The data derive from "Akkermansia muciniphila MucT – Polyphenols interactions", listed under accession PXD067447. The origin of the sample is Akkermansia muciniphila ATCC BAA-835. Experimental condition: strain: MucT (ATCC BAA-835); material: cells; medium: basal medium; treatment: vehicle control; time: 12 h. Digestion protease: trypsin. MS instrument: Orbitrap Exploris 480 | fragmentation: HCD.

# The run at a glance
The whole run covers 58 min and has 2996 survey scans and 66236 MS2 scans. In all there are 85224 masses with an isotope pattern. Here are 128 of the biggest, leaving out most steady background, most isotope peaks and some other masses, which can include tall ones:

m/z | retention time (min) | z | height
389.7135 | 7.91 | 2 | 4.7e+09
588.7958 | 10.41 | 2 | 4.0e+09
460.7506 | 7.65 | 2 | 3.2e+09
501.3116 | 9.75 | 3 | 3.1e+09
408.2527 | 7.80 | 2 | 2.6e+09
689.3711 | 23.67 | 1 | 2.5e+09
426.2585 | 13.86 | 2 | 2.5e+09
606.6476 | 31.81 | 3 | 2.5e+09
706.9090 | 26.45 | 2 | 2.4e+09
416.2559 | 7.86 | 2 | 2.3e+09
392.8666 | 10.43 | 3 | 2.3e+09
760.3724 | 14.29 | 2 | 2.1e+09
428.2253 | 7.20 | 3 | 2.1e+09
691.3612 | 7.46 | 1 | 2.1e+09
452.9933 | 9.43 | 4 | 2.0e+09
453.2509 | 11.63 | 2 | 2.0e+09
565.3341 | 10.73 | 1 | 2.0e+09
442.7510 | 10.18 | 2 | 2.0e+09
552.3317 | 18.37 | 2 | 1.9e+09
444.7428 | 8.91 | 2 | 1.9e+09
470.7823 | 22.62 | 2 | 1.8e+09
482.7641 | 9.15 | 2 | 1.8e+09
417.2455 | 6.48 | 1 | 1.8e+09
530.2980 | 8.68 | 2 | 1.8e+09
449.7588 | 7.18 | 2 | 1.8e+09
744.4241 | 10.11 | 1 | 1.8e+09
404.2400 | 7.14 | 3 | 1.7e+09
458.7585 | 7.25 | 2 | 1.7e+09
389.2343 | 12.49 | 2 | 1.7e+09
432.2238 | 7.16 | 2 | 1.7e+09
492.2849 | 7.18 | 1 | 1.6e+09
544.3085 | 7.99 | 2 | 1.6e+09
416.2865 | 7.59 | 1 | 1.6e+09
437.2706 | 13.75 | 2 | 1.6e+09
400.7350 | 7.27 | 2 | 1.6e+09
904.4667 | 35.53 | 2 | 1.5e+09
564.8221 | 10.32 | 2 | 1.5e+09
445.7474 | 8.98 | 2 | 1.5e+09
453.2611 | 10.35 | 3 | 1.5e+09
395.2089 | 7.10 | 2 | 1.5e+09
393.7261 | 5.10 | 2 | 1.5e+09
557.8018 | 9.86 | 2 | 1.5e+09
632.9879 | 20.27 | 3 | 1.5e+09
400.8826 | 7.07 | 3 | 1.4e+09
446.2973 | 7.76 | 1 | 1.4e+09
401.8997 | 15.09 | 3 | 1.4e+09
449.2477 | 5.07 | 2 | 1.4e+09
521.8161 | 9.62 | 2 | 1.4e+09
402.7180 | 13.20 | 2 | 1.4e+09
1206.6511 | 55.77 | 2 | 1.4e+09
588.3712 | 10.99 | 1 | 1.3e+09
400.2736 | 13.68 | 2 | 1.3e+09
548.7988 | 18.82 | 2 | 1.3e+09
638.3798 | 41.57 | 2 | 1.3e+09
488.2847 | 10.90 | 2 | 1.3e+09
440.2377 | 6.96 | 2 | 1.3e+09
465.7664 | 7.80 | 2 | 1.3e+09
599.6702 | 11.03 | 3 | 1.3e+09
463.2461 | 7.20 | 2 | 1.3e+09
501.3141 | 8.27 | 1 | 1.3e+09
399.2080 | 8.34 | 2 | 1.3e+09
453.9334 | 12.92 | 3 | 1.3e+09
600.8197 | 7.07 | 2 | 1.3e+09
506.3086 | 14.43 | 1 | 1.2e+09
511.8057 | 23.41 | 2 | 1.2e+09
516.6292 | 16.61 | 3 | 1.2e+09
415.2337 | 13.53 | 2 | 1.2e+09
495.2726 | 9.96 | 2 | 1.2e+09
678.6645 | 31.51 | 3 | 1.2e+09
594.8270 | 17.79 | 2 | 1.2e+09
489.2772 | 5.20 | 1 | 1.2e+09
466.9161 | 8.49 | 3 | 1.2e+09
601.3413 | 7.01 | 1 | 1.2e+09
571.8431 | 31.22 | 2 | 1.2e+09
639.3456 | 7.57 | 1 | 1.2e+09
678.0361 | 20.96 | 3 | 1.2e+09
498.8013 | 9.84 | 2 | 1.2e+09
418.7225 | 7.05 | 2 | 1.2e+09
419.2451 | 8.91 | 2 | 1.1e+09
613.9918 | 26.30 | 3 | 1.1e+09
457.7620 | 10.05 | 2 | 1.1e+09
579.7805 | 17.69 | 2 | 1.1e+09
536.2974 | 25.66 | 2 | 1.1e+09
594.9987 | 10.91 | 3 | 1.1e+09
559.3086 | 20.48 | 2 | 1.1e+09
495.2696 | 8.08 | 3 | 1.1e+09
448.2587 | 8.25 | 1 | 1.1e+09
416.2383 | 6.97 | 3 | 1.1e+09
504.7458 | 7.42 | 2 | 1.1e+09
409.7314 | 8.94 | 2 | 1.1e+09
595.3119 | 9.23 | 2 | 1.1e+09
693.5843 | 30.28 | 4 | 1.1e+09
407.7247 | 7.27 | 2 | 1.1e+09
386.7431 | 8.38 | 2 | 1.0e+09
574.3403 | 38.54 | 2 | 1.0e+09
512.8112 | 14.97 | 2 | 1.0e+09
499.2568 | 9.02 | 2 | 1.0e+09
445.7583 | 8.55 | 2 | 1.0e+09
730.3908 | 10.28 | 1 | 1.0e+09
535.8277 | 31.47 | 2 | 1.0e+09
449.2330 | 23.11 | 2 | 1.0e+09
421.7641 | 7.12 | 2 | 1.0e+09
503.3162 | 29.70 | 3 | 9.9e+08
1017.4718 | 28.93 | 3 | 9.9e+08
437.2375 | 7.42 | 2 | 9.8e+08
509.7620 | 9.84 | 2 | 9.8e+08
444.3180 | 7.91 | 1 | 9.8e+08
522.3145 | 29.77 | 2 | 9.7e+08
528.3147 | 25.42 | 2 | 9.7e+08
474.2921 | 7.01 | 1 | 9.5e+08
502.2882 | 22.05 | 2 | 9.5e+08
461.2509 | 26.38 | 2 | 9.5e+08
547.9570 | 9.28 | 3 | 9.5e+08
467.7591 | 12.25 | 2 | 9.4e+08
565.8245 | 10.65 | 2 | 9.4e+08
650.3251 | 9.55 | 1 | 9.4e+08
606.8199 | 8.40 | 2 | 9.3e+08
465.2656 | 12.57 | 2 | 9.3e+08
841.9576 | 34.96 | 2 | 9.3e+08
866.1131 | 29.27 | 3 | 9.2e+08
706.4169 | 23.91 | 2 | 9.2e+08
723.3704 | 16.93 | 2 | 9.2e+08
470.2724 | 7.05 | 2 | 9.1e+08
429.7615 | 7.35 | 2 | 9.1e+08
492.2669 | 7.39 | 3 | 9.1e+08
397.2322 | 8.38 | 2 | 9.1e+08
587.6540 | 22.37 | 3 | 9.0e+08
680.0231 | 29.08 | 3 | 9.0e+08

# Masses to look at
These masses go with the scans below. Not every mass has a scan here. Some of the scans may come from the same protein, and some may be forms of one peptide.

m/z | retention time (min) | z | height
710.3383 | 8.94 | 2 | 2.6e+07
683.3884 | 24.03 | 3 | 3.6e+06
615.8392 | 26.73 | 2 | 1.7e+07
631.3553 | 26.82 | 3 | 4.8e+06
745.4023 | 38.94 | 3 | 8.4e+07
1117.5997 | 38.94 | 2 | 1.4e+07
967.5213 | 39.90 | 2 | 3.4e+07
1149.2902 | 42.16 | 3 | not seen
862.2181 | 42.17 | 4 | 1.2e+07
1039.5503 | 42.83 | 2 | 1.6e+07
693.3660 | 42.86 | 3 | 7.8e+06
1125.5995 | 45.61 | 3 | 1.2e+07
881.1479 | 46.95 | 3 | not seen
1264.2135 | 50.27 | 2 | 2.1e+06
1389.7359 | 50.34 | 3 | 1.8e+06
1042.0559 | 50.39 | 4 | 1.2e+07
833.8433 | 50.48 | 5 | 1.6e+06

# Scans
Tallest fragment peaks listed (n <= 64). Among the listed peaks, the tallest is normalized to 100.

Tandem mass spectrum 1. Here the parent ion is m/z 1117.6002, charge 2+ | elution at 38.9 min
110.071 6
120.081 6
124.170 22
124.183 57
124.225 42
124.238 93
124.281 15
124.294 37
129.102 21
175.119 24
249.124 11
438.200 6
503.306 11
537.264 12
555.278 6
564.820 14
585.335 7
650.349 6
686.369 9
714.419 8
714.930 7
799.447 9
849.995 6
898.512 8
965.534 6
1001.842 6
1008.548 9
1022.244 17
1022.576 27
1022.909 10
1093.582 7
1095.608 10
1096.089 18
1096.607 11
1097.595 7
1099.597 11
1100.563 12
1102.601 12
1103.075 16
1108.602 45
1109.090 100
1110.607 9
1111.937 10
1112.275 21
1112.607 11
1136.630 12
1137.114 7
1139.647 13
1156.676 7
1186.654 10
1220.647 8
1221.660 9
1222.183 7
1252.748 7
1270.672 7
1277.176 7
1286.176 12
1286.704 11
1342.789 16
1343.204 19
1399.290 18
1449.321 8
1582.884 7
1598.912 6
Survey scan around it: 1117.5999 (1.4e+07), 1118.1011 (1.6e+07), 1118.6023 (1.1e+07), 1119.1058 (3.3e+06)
Potential peptides:
#1 FASGSSVGNSALGAIVLAEATRR (90%)
What each peak is: 1109.090 (p-NH3++), 1108.602 (p-H2O++), 175.119 (y1+), 1139.647 (y11-NH3+), 503.306 (y4+), 799.447 (y7-NH3+), 686.369 (y6-NH3+), 1008.548 (y21++), 898.512 (y8-NH3+), 714.419 (y14++), 1252.748 (y12-NH3+), 1156.676 (y11+), 120.081 (F immonium), 1598.912 (y16+)

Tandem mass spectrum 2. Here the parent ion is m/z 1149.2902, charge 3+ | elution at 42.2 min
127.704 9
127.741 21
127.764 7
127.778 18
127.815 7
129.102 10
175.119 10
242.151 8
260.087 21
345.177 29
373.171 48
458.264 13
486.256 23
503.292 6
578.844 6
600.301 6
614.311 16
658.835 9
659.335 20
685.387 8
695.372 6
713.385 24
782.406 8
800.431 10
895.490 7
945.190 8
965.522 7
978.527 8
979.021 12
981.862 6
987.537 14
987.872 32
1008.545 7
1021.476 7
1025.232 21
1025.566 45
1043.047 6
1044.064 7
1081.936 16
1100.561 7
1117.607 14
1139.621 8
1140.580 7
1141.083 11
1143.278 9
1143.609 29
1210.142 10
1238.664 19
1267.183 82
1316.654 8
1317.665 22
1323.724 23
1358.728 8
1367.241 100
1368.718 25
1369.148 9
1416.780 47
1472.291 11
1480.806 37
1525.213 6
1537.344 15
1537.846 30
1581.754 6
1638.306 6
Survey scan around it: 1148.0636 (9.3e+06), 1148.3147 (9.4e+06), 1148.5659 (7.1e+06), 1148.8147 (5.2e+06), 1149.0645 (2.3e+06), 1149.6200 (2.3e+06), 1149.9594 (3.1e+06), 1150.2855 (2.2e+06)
Potential peptides:
#1 SDGIIQVSIGGGKFASGSSVGNSALGAIVLAEATRR (90%)
What each peak is: 1367.241 (y29++), 1267.183 (y27++), 373.171 (b4+), 1416.780 (y30++), 1480.806 (y31++), 1537.846 (y32++ isotope), 1143.609 (p-NH3+++), 345.177 (a4+), 713.385 (b7+), 1323.724 (y28++), 486.256 (b5+), 260.087 (b3+), 1238.664 (y26++), 614.311 (b6+), 1081.936 (y34+++), 1537.344 (y32++), 1117.607 (y23++), 458.264 (y8++), 1472.291 (b32++), 175.119 (y1+), 800.431 (b8+), 1210.142 (y25++), 1143.278 (p-H2O+++), 1358.728 (y29-NH3++), 242.151 (int(IQ)), 782.406 (b8-H2O+), 685.387 (y6-H2O+), 1044.064 (y22++), 895.490 (b9-H2O+), 1008.545 (y21++), 578.844 (y11++), 695.372 (b7-H2O+)

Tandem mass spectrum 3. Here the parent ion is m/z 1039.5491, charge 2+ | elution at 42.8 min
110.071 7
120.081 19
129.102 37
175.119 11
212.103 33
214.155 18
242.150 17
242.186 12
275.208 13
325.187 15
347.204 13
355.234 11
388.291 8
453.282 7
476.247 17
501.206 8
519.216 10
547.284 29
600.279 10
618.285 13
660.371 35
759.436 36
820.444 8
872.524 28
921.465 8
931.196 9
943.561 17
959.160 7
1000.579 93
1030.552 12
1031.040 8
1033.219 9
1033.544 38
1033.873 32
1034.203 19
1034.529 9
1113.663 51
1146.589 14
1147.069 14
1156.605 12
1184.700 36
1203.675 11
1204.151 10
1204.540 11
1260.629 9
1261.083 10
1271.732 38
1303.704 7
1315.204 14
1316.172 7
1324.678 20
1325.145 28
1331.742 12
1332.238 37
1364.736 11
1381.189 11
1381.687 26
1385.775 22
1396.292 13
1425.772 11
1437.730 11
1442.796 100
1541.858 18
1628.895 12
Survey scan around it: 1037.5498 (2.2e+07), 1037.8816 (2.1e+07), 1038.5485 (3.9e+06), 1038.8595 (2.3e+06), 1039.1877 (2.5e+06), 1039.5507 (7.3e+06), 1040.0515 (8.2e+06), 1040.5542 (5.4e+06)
Relative to scan 1, the neutral mass is about 156.10 Da lighter. Shared peaks include that scan's y1+. Moved by the same mass: that scan's y4+ to 347.204 (y3+ here), y11+ to 1000.579 (y10+ here), y16+ to 1442.796 (y15+ here).
Potential peptides:
#1 FASGSSVGNSALGAIVLAEATR (99%)
What each peak is: 1442.796 (y15+), 1000.579 (y10+), 1113.663 (y11+), 1271.732 (y13+), 1184.700 (y12+), 759.436 (y7+), 660.371 (y6+), 547.284 (y5+), 872.524 (y8+), 1385.775 (y14+), 120.081 (F immonium), 1541.858 (y16+), 476.247 (y4+), 242.150 (int(ALG)), 943.561 (y9+), 618.285 (b7-H2O+), 347.204 (y3+), 1030.552 (p-H2O++), 1628.895 (y17+), 1425.772 (y15-NH3+), 175.119 (y1+), 355.234 (int(LGAI)), 519.216 (b6-H2O+), 1031.040 (p-NH3++)

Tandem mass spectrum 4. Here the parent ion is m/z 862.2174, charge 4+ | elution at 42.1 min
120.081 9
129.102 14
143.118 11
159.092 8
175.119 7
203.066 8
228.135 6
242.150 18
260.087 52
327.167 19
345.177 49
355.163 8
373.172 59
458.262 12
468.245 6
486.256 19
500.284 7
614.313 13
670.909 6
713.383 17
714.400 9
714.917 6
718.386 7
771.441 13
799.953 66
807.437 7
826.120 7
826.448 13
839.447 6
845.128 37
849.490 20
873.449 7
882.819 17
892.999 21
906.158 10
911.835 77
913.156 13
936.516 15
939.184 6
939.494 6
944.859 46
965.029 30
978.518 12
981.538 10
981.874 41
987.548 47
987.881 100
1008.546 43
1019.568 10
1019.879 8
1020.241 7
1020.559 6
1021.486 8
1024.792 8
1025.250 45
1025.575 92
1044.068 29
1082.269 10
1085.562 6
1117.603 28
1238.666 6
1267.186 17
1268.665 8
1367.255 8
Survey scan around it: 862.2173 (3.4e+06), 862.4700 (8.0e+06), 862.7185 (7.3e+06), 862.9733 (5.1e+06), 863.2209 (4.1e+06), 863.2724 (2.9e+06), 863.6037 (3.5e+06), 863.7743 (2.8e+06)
Same neutral mass as scan 2, at another charge and at about the same time. Shared peaks include scan 2's b7+, y1+, y21++, y22++, y23++, y26++, y27++ and y29++.
Potential peptides:
#1 SDGIIQVSIGGGKFASGSSVGNSALGAIVLAEATRR (99%)
What each peak is: 987.881 (y31+++ isotope), 911.835 (y29+++), 799.953 (y16++), 373.172 (b4+), 260.087 (b3+), 345.177 (a4+), 987.548 (y31+++), 944.859 (y30+++), 1025.250 (y32+++), 1008.546 (y21++), 845.128 (y27+++), 965.029 (y20++), 1044.068 (y22++), 1117.603 (y23++), 892.999 (y18++), 849.490 (y17++), 486.256 (b5+), 242.150 (int(IQ)), 1267.186 (y27++), 882.819 (y28+++), 713.383 (b7+), 936.516 (y19++), 614.313 (b6+), 771.441 (y15++), 826.448 (y26+++ isotope), 458.262 (a5+), 120.081 (F immonium), 203.066 (b2+), 355.163 (b4-H2O+), 1367.255 (y29++), 175.119 (y1+), 826.120 (y26+++), 670.909 (y13++), 468.245 (b5-H2O+), 1238.666 (y26++), 228.135 (int(QV))

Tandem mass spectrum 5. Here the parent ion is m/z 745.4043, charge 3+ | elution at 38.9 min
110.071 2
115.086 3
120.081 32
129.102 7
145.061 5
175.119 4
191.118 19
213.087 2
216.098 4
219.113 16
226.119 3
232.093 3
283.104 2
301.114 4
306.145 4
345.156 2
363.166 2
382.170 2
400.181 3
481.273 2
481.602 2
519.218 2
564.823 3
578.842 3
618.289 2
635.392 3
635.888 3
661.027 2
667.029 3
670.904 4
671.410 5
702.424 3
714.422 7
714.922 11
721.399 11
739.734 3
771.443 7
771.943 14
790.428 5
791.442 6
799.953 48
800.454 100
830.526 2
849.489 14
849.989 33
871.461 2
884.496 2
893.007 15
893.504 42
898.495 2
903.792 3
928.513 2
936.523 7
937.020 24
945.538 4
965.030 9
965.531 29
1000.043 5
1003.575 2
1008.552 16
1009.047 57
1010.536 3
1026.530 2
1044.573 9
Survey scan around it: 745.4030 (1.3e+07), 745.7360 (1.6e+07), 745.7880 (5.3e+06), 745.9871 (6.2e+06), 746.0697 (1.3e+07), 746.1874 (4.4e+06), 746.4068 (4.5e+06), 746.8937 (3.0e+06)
The same neutral mass as scan 1, in a different charge state and at about the same time. Recurring here: that scan's y1+, y14++ and y21++.
Potential peptides:
#1 FASGSSVGNSALGAIVLAEATRR (99%)
What each peak is: 799.953 (y16++), 120.081 (F immonium), 191.118 (a2+), 1008.552 (y21++), 219.113 (b2+), 893.007 (y18++), 849.489 (y17++), 714.922 (y14++ isotope), 965.030 (y20++), 771.443 (y15++), 936.523 (y19++), 714.422 (y14++), 791.442 (y16-NH3++), 1000.043 (y21-NH3++), 671.410 (y13++ isotope), 306.145 (b3+), 670.904 (y13++), 175.119 (y1+), 216.098 (int(ASG)), 578.842 (y11++), 739.734 (p-NH3+++), 635.392 (y12++), 232.093 (int(SGS)), 363.166 (b4+), 618.289 (b7-H2O+), 345.156 (b4-H2O+), 884.496 (y18-NH3++), 519.218 (b6-H2O+)

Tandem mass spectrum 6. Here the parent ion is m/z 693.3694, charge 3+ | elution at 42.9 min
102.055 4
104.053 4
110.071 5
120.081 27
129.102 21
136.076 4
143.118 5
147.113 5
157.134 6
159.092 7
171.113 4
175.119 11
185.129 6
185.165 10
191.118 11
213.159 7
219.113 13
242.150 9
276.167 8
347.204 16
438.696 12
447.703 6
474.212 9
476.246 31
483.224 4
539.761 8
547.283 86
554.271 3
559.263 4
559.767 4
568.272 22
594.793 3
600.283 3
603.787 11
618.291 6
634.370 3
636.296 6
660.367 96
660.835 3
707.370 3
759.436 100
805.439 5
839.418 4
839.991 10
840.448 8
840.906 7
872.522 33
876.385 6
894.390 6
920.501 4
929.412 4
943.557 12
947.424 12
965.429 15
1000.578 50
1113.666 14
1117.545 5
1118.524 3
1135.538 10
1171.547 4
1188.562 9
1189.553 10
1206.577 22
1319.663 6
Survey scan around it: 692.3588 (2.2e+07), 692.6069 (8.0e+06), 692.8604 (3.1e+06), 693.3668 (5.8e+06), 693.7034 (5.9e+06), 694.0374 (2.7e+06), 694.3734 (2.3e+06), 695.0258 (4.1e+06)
The same neutral mass as scan 3, at another charge and at about the same time. Recurring here: scan 3's y4+, y5+, y6+, y7+, y8+, y9+, y10+ and y11+.
Potential peptides:
#1 FASGSSVGNSALGAIVLAEATR (99%)
What each peak is: 759.436 (y7+), 660.367 (y6+), 547.283 (y5+), 1000.578 (y10+), 872.522 (y8+), 476.246 (y4+), 120.081 (F immonium), 1206.577 (b14+), 347.204 (y3+), 965.429 (b11+), 1113.666 (y11+), 219.113 (b2+), 943.557 (y9+), 947.424 (b11-H2O+), 175.119 (y1+), 191.118 (a2+), 185.165 (int(IV-CO)), 1189.553 (b14-NH3+), 1135.538 (b13+), 1188.562 (b14-H2O+), 242.150 (int(ALG)), 276.167 (y2+), 213.159 (int(IV)), 636.296 (b7+), 618.291 (b7-H2O+), 894.390 (b10+), 157.134 (int(AL-CO)), 876.385 (b10-H2O+), 1319.663 (b15+), 185.129 (int(AL)), 143.118 (int(LG-CO)), 171.113 (int(LG)), 102.055 (E immonium)

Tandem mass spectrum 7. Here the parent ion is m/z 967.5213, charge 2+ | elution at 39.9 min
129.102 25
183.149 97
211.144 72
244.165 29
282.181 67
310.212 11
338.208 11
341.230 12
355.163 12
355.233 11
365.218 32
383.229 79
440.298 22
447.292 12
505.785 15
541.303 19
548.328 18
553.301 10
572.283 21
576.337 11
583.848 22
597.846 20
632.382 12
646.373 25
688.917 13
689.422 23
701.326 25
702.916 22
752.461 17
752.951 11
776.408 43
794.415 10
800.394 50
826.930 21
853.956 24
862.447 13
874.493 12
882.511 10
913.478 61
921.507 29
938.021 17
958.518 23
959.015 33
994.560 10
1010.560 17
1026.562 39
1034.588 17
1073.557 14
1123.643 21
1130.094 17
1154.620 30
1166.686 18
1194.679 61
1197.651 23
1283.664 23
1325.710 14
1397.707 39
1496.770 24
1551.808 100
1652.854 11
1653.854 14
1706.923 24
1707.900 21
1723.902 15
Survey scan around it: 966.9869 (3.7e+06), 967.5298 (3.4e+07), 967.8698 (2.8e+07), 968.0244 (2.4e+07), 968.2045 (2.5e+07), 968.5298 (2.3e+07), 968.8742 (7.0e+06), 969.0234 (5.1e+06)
Potential peptides:
#1 PIATPEQYITMLETAKK (99%)
What each peak is: 1551.808 (y13+), 183.149 (a2+), 383.229 (b4+), 211.144 (b2+), 282.181 (b3+), 776.408 (y13++), 959.015 (p-NH3++), 365.218 (b4-H2O+), 921.507 (y8+), 129.102 (y1-H2O+), 1197.651 (y10+), 689.422 (y6+), 958.518 (p-H2O++), 826.930 (y14++), 1034.588 (y9+), 1723.902 (y15+), 1653.854 (y14+ isotope), 1325.710 (y11+), 862.447 (y15++), 447.292 (y4+), 355.163 (int(PEQ)), 576.337 (y5+), 355.233 (a4+), 1652.854 (y14+)
Another precursor seems to contribute: IARVPSKEEIAPIVNEQLIVEFYSR [z=3] - 341.230 (b3+), 440.298 (b4+), 572.283 (y4+), 701.326 (y5+), 800.394 (y6+), 913.478 (y7+), 1010.560 (b9+), 1026.562 (y8+), 1123.643 (b10+), 1154.620 (y9+), 1194.679 (b11+), 1283.664 (y10+), 1397.707 (y11+), 1496.770 (y12+)

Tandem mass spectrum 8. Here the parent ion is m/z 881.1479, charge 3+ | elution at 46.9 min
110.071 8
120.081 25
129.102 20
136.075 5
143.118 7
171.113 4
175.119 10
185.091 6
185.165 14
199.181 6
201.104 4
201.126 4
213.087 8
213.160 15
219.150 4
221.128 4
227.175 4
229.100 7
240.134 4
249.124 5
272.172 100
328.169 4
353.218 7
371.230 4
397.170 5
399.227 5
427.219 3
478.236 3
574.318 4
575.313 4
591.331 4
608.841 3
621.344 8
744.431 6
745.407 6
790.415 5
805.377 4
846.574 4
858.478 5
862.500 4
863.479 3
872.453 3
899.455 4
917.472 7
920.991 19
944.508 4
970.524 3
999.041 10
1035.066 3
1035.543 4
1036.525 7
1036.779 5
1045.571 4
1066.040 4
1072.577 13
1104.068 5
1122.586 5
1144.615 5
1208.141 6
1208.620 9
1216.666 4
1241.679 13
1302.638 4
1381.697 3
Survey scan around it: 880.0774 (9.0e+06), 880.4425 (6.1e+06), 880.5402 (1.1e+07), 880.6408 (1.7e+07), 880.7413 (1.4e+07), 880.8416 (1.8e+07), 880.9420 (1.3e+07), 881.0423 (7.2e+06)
Potential peptides:
#1 LLGDVFGVPEKAAEAVKNIDEAVTR (99%)
What each peak is: 120.081 (F immonium), 920.991 (y17++), 1072.577 (y20++), 999.041 (y19++), 175.119 (y1+), 917.472 (y8+), 199.181 (a2+), 1208.141 (y23++), 790.415 (b16-NH3++), 1144.615 (y10+), 399.227 (b4+), 227.175 (b2+), 371.230 (a4+), 1045.571 (y9+), 575.313 (y5+), 899.455 (y8-H2O+), 970.524 (y18++), 872.453 (y16++)
Another precursor seems to contribute: ICKEATVISIEDVPSLEAAVAELNK [z=3] - 574.318 (y5+), 744.431 (y7+), 858.478 (b8+), 944.508 (y9+), 1241.679 (y12+)

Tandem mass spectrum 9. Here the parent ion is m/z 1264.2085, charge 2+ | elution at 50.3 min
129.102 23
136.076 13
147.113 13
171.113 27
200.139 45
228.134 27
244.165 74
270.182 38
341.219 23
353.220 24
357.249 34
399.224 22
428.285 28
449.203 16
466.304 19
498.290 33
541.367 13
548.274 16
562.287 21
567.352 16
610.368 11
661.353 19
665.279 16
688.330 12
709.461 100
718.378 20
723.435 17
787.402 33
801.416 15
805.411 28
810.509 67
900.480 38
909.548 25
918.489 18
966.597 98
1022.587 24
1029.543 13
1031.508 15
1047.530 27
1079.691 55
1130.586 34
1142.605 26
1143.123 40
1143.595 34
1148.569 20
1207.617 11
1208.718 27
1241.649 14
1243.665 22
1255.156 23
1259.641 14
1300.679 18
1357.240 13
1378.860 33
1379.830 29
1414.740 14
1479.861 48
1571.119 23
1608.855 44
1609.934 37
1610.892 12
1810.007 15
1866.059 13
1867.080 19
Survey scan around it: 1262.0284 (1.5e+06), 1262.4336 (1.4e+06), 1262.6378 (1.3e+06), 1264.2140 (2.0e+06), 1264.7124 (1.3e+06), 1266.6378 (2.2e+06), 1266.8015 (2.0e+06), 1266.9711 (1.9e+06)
Potential peptides:
#1 VAVLDYGSLETIGELGVTPALALPK with an M+1 precursor (99%)
What each peak is: 709.461 (y7+), 966.597 (y10+), 244.165 (y2+), 810.509 (y8+), 1079.691 (y11+), 1479.861 (y15+), 270.182 (b3+), 900.480 (b9-H2O+), 357.249 (y3+), 1130.586 (b11-H2O+), 498.290 (b5+), 787.402 (b8-H2O+), 805.411 (b8+), 428.285 (y4+), 171.113 (b2+), 1208.718 (y12+), 1047.530 (b10+), 353.220 (int(PALA)), 129.102 (y1-H2O+), 399.224 (int(AVLD)), 1243.665 (b12-H2O+), 1148.569 (b11+), 718.378 (b7+), 661.353 (b6+), 466.304 (int(PALAL)), 918.489 (b9+), 1300.679 (b13-H2O+), 449.203 (int(LDYG)), 136.076 (Y immonium), 1029.543 (b10-H2O+), 541.367 (y5+), 147.113 (y1+), 1866.059 (y19+)

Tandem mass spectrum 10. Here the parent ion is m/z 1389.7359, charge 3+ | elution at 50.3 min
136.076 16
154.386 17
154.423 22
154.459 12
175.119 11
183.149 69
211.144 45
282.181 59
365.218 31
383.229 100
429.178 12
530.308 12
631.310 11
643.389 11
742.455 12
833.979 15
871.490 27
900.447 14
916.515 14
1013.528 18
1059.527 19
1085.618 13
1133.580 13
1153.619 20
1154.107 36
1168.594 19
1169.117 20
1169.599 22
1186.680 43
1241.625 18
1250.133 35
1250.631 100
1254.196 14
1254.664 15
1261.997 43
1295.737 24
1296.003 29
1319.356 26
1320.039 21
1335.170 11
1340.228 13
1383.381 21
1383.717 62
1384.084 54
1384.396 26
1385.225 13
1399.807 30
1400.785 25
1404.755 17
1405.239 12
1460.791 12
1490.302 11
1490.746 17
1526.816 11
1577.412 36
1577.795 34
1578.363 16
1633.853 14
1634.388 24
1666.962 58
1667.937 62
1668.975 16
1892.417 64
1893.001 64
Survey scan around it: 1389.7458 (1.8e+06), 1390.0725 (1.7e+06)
Potential peptides:
#1 PIATPEQYITMLETAKKEGYAYPAVN(+0.98)VTTIEVINGALR with an M+1 precursor (75%)
#2 PIATPEQYITMLETAKKEGYAYPAVNVTTIEVINGALR with an M+2 precursor (15%)
What each peak is under the best match: 1250.631 (b22++ isotope), 383.229 (b4+), 183.149 (a2+), 1383.717 (b25++), 1667.937 (y16+), 282.181 (b3+), 211.144 (b2+), 1186.680 (y11+), 1250.133 (b22++), 365.218 (b4-H2O+), 871.490 (y8+), 1319.356 (y36+++), 1400.785 (y13+), 1383.381 (p-H2O+++), 1168.594 (b21++), 1013.528 (b9+), 1241.625 (b22-NH3++), 1490.746 (b27++), 1404.755 (y26++), 136.076 (Y immonium), 900.447 (b8+), 1254.196 (y23++), 1633.853 (y30++), 1340.228 (y25++), 1085.618 (y10+), 742.455 (y7+), 530.308 (y5+), 1526.816 (y28++), 175.119 (y1+), 631.310 (int(PEQYI)), 643.389 (y6+)

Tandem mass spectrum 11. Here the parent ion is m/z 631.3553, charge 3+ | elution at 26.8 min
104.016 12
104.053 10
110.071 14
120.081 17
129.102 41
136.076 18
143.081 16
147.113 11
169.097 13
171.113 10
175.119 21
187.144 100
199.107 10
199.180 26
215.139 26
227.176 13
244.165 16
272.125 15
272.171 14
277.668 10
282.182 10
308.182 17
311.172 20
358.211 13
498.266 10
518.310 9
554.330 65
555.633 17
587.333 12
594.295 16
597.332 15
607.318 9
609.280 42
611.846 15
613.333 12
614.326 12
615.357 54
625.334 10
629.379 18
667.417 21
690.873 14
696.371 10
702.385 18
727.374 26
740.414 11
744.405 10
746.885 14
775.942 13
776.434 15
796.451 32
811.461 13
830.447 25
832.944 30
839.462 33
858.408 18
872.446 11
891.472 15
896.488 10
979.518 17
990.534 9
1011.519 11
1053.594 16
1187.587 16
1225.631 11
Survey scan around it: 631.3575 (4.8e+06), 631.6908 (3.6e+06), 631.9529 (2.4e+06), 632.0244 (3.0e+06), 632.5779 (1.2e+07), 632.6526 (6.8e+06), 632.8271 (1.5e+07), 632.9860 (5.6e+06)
Potential peptides:
#1 TITATHTLGTVELPVNPK (99%)
What each peak is: 187.144 (a2+), 554.330 (y5+), 129.102 (y1-H2O+), 839.462 (b8+), 796.451 (y7+), 215.139 (b2+), 830.447 (y16-H2O++), 667.417 (y6+), 311.172 (int(PVN)), 979.518 (b10-H2O+), 244.165 (y2+), 1053.594 (y10+), 597.332 (a6+), 110.071 (H immonium), 358.211 (y3+), 613.333 (b12++), 147.113 (y1+), 1225.631 (b12+), 277.668 (y5++), 896.488 (b9+), 625.334 (b6+), 744.405 (y14-H2O++), 607.318 (b6-H2O+)

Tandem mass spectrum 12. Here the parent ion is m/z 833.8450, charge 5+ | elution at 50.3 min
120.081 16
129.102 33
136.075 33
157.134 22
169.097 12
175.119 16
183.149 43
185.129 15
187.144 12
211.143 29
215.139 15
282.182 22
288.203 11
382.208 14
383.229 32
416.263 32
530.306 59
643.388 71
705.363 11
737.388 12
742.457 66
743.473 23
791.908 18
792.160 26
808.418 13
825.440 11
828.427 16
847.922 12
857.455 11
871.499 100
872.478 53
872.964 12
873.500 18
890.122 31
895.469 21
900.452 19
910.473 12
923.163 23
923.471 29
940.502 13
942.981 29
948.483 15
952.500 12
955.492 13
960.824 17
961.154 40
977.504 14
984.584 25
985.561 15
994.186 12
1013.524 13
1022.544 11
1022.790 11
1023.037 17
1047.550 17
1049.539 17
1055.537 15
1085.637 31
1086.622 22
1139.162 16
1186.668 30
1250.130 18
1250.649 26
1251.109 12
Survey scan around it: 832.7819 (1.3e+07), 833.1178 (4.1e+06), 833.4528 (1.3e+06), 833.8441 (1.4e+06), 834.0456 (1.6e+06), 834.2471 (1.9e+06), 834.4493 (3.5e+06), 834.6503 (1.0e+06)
Relative to scan 7, this peptide measures about 2231.16 Da heavier. Shared peaks include that scan's b2+, b3+ and b4+.
Potential peptides:
#1 PIATPEQYITMLETAKKEGYAYPAVNVTTIEVINGALR (99%)
What each peak is: 871.499 (y8+), 643.388 (y6+), 742.457 (y7+), 530.306 (y5+), 183.149 (a2+), 961.154 (b26+++ isotope), 136.075 (Y immonium), 416.263 (y4+), 383.229 (b4+), 1085.637 (y10+), 1186.668 (y11+), 211.143 (b2+), 1250.649 (b34+++), 984.584 (y9+), 157.134 (int(IA-CO)), 282.182 (b3+), 900.452 (b8+), 1250.130 (b22++), 960.824 (b26+++), 1023.037 (b18++), 175.119 (y1+), 185.129 (int(IA)), 215.139 (int(IT)), 382.208 (int(PAVN)), 1013.524 (b9+), 737.388 (b7+), 169.097 (int(PA)), 187.144 (int(IT-CO)), 288.203 (y2+)

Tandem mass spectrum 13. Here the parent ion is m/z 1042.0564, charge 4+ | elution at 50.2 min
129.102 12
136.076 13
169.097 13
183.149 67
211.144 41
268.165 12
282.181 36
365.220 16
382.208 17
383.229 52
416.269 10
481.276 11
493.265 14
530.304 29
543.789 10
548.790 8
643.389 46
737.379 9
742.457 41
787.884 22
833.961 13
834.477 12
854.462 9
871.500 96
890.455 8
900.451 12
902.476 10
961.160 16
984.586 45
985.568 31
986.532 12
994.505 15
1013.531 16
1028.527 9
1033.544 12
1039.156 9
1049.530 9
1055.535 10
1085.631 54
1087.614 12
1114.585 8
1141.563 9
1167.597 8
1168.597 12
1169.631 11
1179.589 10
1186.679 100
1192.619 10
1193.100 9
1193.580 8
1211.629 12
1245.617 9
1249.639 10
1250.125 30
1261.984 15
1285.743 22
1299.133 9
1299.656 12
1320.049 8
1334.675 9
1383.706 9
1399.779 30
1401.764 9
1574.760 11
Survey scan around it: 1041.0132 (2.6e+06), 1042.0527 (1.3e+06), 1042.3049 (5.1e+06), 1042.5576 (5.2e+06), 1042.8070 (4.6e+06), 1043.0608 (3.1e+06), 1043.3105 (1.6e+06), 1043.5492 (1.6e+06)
Same neutral mass as scan 12, in a different charge state and at about the same time. The peaks in common include scan 12's b22++, y5+, y6+, y7+, y8+, y9+, y10+ and y11+.
Potential peptides:
#1 PIATPEQYITMLETAKKEGYAYPAVNVTTIEVINGALR (99%)
What each peak is: 1186.679 (y11+), 871.500 (y8+), 183.149 (a2+), 1085.631 (y10+), 383.229 (b4+), 643.389 (y6+), 984.586 (y9+), 742.457 (y7+), 211.144 (b2+), 282.181 (b3+), 1250.125 (b22++), 1399.779 (y13+), 530.304 (y5+), 1285.743 (y12+), 382.208 (int(PAVN)), 1013.531 (b9+), 365.220 (b4-H2O+), 136.076 (Y immonium), 169.097 (int(PA)), 900.451 (b8+), 268.165 (int(PAV)), 1168.597 (b21++), 481.276 (int(PAVNV)), 1383.706 (b25++), 737.379 (b7+), 1245.617 (b11+), 1114.585 (b10+)

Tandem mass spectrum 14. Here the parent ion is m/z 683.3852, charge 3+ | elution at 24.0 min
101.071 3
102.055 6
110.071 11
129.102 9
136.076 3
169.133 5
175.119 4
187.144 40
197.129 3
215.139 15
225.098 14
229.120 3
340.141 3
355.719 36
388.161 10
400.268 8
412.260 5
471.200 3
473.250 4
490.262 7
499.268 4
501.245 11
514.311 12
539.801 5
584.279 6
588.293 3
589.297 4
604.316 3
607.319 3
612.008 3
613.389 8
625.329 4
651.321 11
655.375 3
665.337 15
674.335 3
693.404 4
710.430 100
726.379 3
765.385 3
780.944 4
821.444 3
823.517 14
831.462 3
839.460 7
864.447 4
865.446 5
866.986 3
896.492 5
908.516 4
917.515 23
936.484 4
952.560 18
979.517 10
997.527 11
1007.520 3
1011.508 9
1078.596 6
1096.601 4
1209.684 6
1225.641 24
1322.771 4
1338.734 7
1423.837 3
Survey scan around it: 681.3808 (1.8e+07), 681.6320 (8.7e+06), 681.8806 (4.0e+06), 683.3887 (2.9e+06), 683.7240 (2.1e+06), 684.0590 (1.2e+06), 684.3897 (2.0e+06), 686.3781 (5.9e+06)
Against scan 11, the neutral mass is about 156.09 Da heavier. Recurring here: that scan's b2+, b6+, b8+, b9+ and b12+. Moved by the same mass, divided by the ion's charge: that scan's y3+ to 514.311 (y4+ here), y5+ to 710.430 (y6+ here), y5++ to 355.719 (y6++ here), y6+ to 823.517 (y7+ here), y7+ to 952.560 (y8+ here).
Potential peptides:
#1 TITATHTLGTVELPVNPKR (90%)
What each peak is: 710.430 (y6+), 187.144 (a2+), 355.719 (y6++), 1225.641 (b12+), 917.515 (y17++), 952.560 (y8+), 215.139 (b2+), 823.517 (y7+), 514.311 (y4+), 110.071 (H immonium), 997.527 (b10+), 979.517 (b10-H2O+), 613.389 (y5+), 400.268 (y3+), 490.262 (b10-H2O++), 839.460 (b8+), 1338.734 (b13+), 102.055 (E immonium), 1078.596 (b11-H2O+), 1209.684 (y11+), 412.260 (y7++), 539.801 (b11-H2O++), 896.492 (b9+), 175.119 (y1+), 908.516 (y17-H2O++), 1096.601 (b11+), 1322.771 (y12+), 780.944 (y14++), 625.329 (b6+), 499.268 (b10++), 693.404 (y6-NH3+), 866.986 (y16++), 197.129 (b2-H2O+), 612.008 (y17+++), 831.462 (y15++), 726.379 (b7+), 604.316 (b12-H2O++), 821.444 (b8-H2O+), 1423.837 (y13+), 229.120 (int(VE)), 607.319 (b6-H2O+)

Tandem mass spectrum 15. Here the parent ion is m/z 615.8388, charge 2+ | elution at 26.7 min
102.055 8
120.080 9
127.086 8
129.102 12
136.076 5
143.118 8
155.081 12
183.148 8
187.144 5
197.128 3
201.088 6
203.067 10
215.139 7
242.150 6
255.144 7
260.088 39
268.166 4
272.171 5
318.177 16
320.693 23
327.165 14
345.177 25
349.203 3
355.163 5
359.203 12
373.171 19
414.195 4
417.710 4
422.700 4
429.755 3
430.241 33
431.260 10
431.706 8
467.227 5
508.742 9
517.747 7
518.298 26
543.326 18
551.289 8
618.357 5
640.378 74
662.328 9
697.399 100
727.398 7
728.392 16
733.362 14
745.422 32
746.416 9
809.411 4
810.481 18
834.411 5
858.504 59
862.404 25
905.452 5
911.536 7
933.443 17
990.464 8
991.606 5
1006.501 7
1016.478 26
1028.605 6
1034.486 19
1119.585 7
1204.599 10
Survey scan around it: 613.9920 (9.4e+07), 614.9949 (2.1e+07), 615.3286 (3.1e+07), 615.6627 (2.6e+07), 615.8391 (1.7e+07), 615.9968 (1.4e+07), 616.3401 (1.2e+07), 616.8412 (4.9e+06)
Against scan 4, this peptide measures about 2215.18 Da lighter. Shared peaks include that scan's b2+, b3+ and b4+.
Potential peptides:
#1 SDGIIQVSIGGGK (99%)
What each peak is: 858.504 (y9+), 260.088 (b3+), 745.422 (y8+), 518.298 (y6+), 345.177 (a4+), 373.171 (b4+), 318.177 (y4+), 728.392 (y8-NH3+), 129.102 (y1-H2O+), 431.260 (y5+), 203.067 (b2+), 1028.605 (y11+), 355.163 (b4-H2O+), 429.755 (y9++)
Another precursor seems to contribute: TQRFEAEATLGPLASPR [z=3] - 272.171 (y2+), 359.203 (y3+), 430.241 (y4+), 543.326 (y5+), 640.378 (y6+), 662.328 (b5+), 697.399 (y7+), 733.362 (b6+), 810.481 (y8+), 862.404 (b7+), 911.536 (y9+), 933.443 (b8+), 1034.486 (b9+), 1204.599 (b11+)

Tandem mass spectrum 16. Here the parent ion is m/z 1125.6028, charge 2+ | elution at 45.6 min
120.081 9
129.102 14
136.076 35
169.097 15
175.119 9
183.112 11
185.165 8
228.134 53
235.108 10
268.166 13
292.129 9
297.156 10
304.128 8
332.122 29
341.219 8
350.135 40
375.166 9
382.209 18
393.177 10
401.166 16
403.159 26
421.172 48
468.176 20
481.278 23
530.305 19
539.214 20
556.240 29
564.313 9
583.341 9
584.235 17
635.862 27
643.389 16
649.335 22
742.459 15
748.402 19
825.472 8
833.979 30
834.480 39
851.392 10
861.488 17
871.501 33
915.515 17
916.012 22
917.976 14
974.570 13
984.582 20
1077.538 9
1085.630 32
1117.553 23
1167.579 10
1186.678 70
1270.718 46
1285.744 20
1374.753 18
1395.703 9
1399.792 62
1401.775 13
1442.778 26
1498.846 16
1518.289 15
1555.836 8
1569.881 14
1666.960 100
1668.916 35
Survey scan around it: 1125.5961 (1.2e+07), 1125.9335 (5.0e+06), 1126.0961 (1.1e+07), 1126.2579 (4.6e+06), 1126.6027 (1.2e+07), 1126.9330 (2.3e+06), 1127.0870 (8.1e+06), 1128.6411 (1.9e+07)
Relative to scan 12, this peptide measures about 1915.00 Da lighter. Shared peaks include that scan's y1+, y5+, y6+, y7+, y8+, y9+, y10+ and y11+.
Potential peptides:
#1 EGYAYPAVNVTTIEVINGALR (90%)
What each peak is: 1666.960 (y16+), 1186.678 (y11+), 1399.792 (y13+), 421.172 (b4+), 350.135 (b3+), 834.480 (y16++ isotope), 136.076 (Y immonium), 871.501 (y8+), 1085.630 (y10+), 833.979 (y16++), 556.240 (a5+), 332.122 (b3-H2O+), 403.159 (b4-H2O+), 481.278 (int(PAVNV)), 916.012 (y17++ isotope), 1285.744 (y12+), 984.582 (y9+), 530.305 (y5+), 382.209 (int(PAVN)), 584.235 (b5+), 915.515 (y17++), 643.389 (y6+), 1498.846 (y14+), 169.097 (int(PA)), 742.459 (y7+), 268.166 (int(PAV)), 393.177 (a4+), 851.392 (b8+), 235.108 (int(YA)), 292.129 (int(GYA)), 175.119 (y1+), 825.472 (y16-NH3++)
Another precursor seems to contribute: GAVIGDDPVFSKNIASFTIGDPAQLLVNMKEK [z=3] - 228.134 (b3+), 341.219 (b4+), 649.335 (y5+), 748.402 (y6+), 861.488 (y7+), 974.570 (y8+), 1270.718 (y11+)

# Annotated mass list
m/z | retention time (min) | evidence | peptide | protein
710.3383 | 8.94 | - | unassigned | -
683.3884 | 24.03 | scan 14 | TITATHTLGTVELPVNPKR | Periplasmic binding protein (B2UNM5)
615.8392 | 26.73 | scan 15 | SDGIIQVSIGGGK | Fructose-bisphosphate aldolase (B2UQ23)
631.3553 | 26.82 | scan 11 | TITATHTLGTVELPVNPK | Periplasmic binding protein (B2UNM5)
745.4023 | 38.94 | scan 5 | FASGSSVGNSALGAIVLAEATRR | Fructose-bisphosphate aldolase (B2UQ23)
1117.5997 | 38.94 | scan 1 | FASGSSVGNSALGAIVLAEATRR | Fructose-bisphosphate aldolase (B2UQ23)
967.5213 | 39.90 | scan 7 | PIATPEQYITMLETAKK | Fructose-bisphosphate aldolase (B2UQ23)
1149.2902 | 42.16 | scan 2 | SDGIIQVSIGGGKFASGSSVGNSALGAIVLAEATRR | Fructose-bisphosphate aldolase (B2UQ23)
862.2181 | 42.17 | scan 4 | SDGIIQVSIGGGKFASGSSVGNSALGAIVLAEATRR | Fructose-bisphosphate aldolase (B2UQ23)
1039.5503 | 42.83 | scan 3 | FASGSSVGNSALGAIVLAEATR | Fructose-bisphosphate aldolase (B2UQ23)
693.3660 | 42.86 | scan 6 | FASGSSVGNSALGAIVLAEATR | Fructose-bisphosphate aldolase (B2UQ23)
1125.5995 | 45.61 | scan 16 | EGYAYPAVNVTTIEVINGALR | Fructose-bisphosphate aldolase (B2UQ23)
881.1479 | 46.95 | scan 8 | LLGDVFGVPEKAAEAVKNIDEAVTR | Periplasmic binding protein (B2UNM5)
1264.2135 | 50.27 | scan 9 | VAVLDYGSLETIGELGVTPALALPK with an M+1 precursor | Periplasmic binding protein (B2UNM5)
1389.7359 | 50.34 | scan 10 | PIATPEQYITMLETAKKEGYAYPAVN(+0.98)VTTIEVINGALR with an M+1 precursor (uncertain) | Fructose-bisphosphate aldolase (B2UQ23)
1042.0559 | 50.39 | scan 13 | PIATPEQYITMLETAKKEGYAYPAVNVTTIEVINGALR | Fructose-bisphosphate aldolase (B2UQ23)
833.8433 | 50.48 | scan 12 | PIATPEQYITMLETAKKEGYAYPAVNVTTIEVINGALR | Fructose-bisphosphate aldolase (B2UQ23)

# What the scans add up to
- Scans 1, 2, 3, 4, 5, 6, 7, 10, 12, 13, 15 and 16: 7 peptides of Fructose-bisphosphate aldolase (Amuc_0721, B2UQ23). These scans cover residues 2-39 and 46-81 of its 343 residues.
- Scans 8, 9, 11 and 14: 4 peptides of Periplasmic binding protein (Amuc_1928, B2UNM5). These scans cover residues 27-70 and 146-170 of its 307 residues.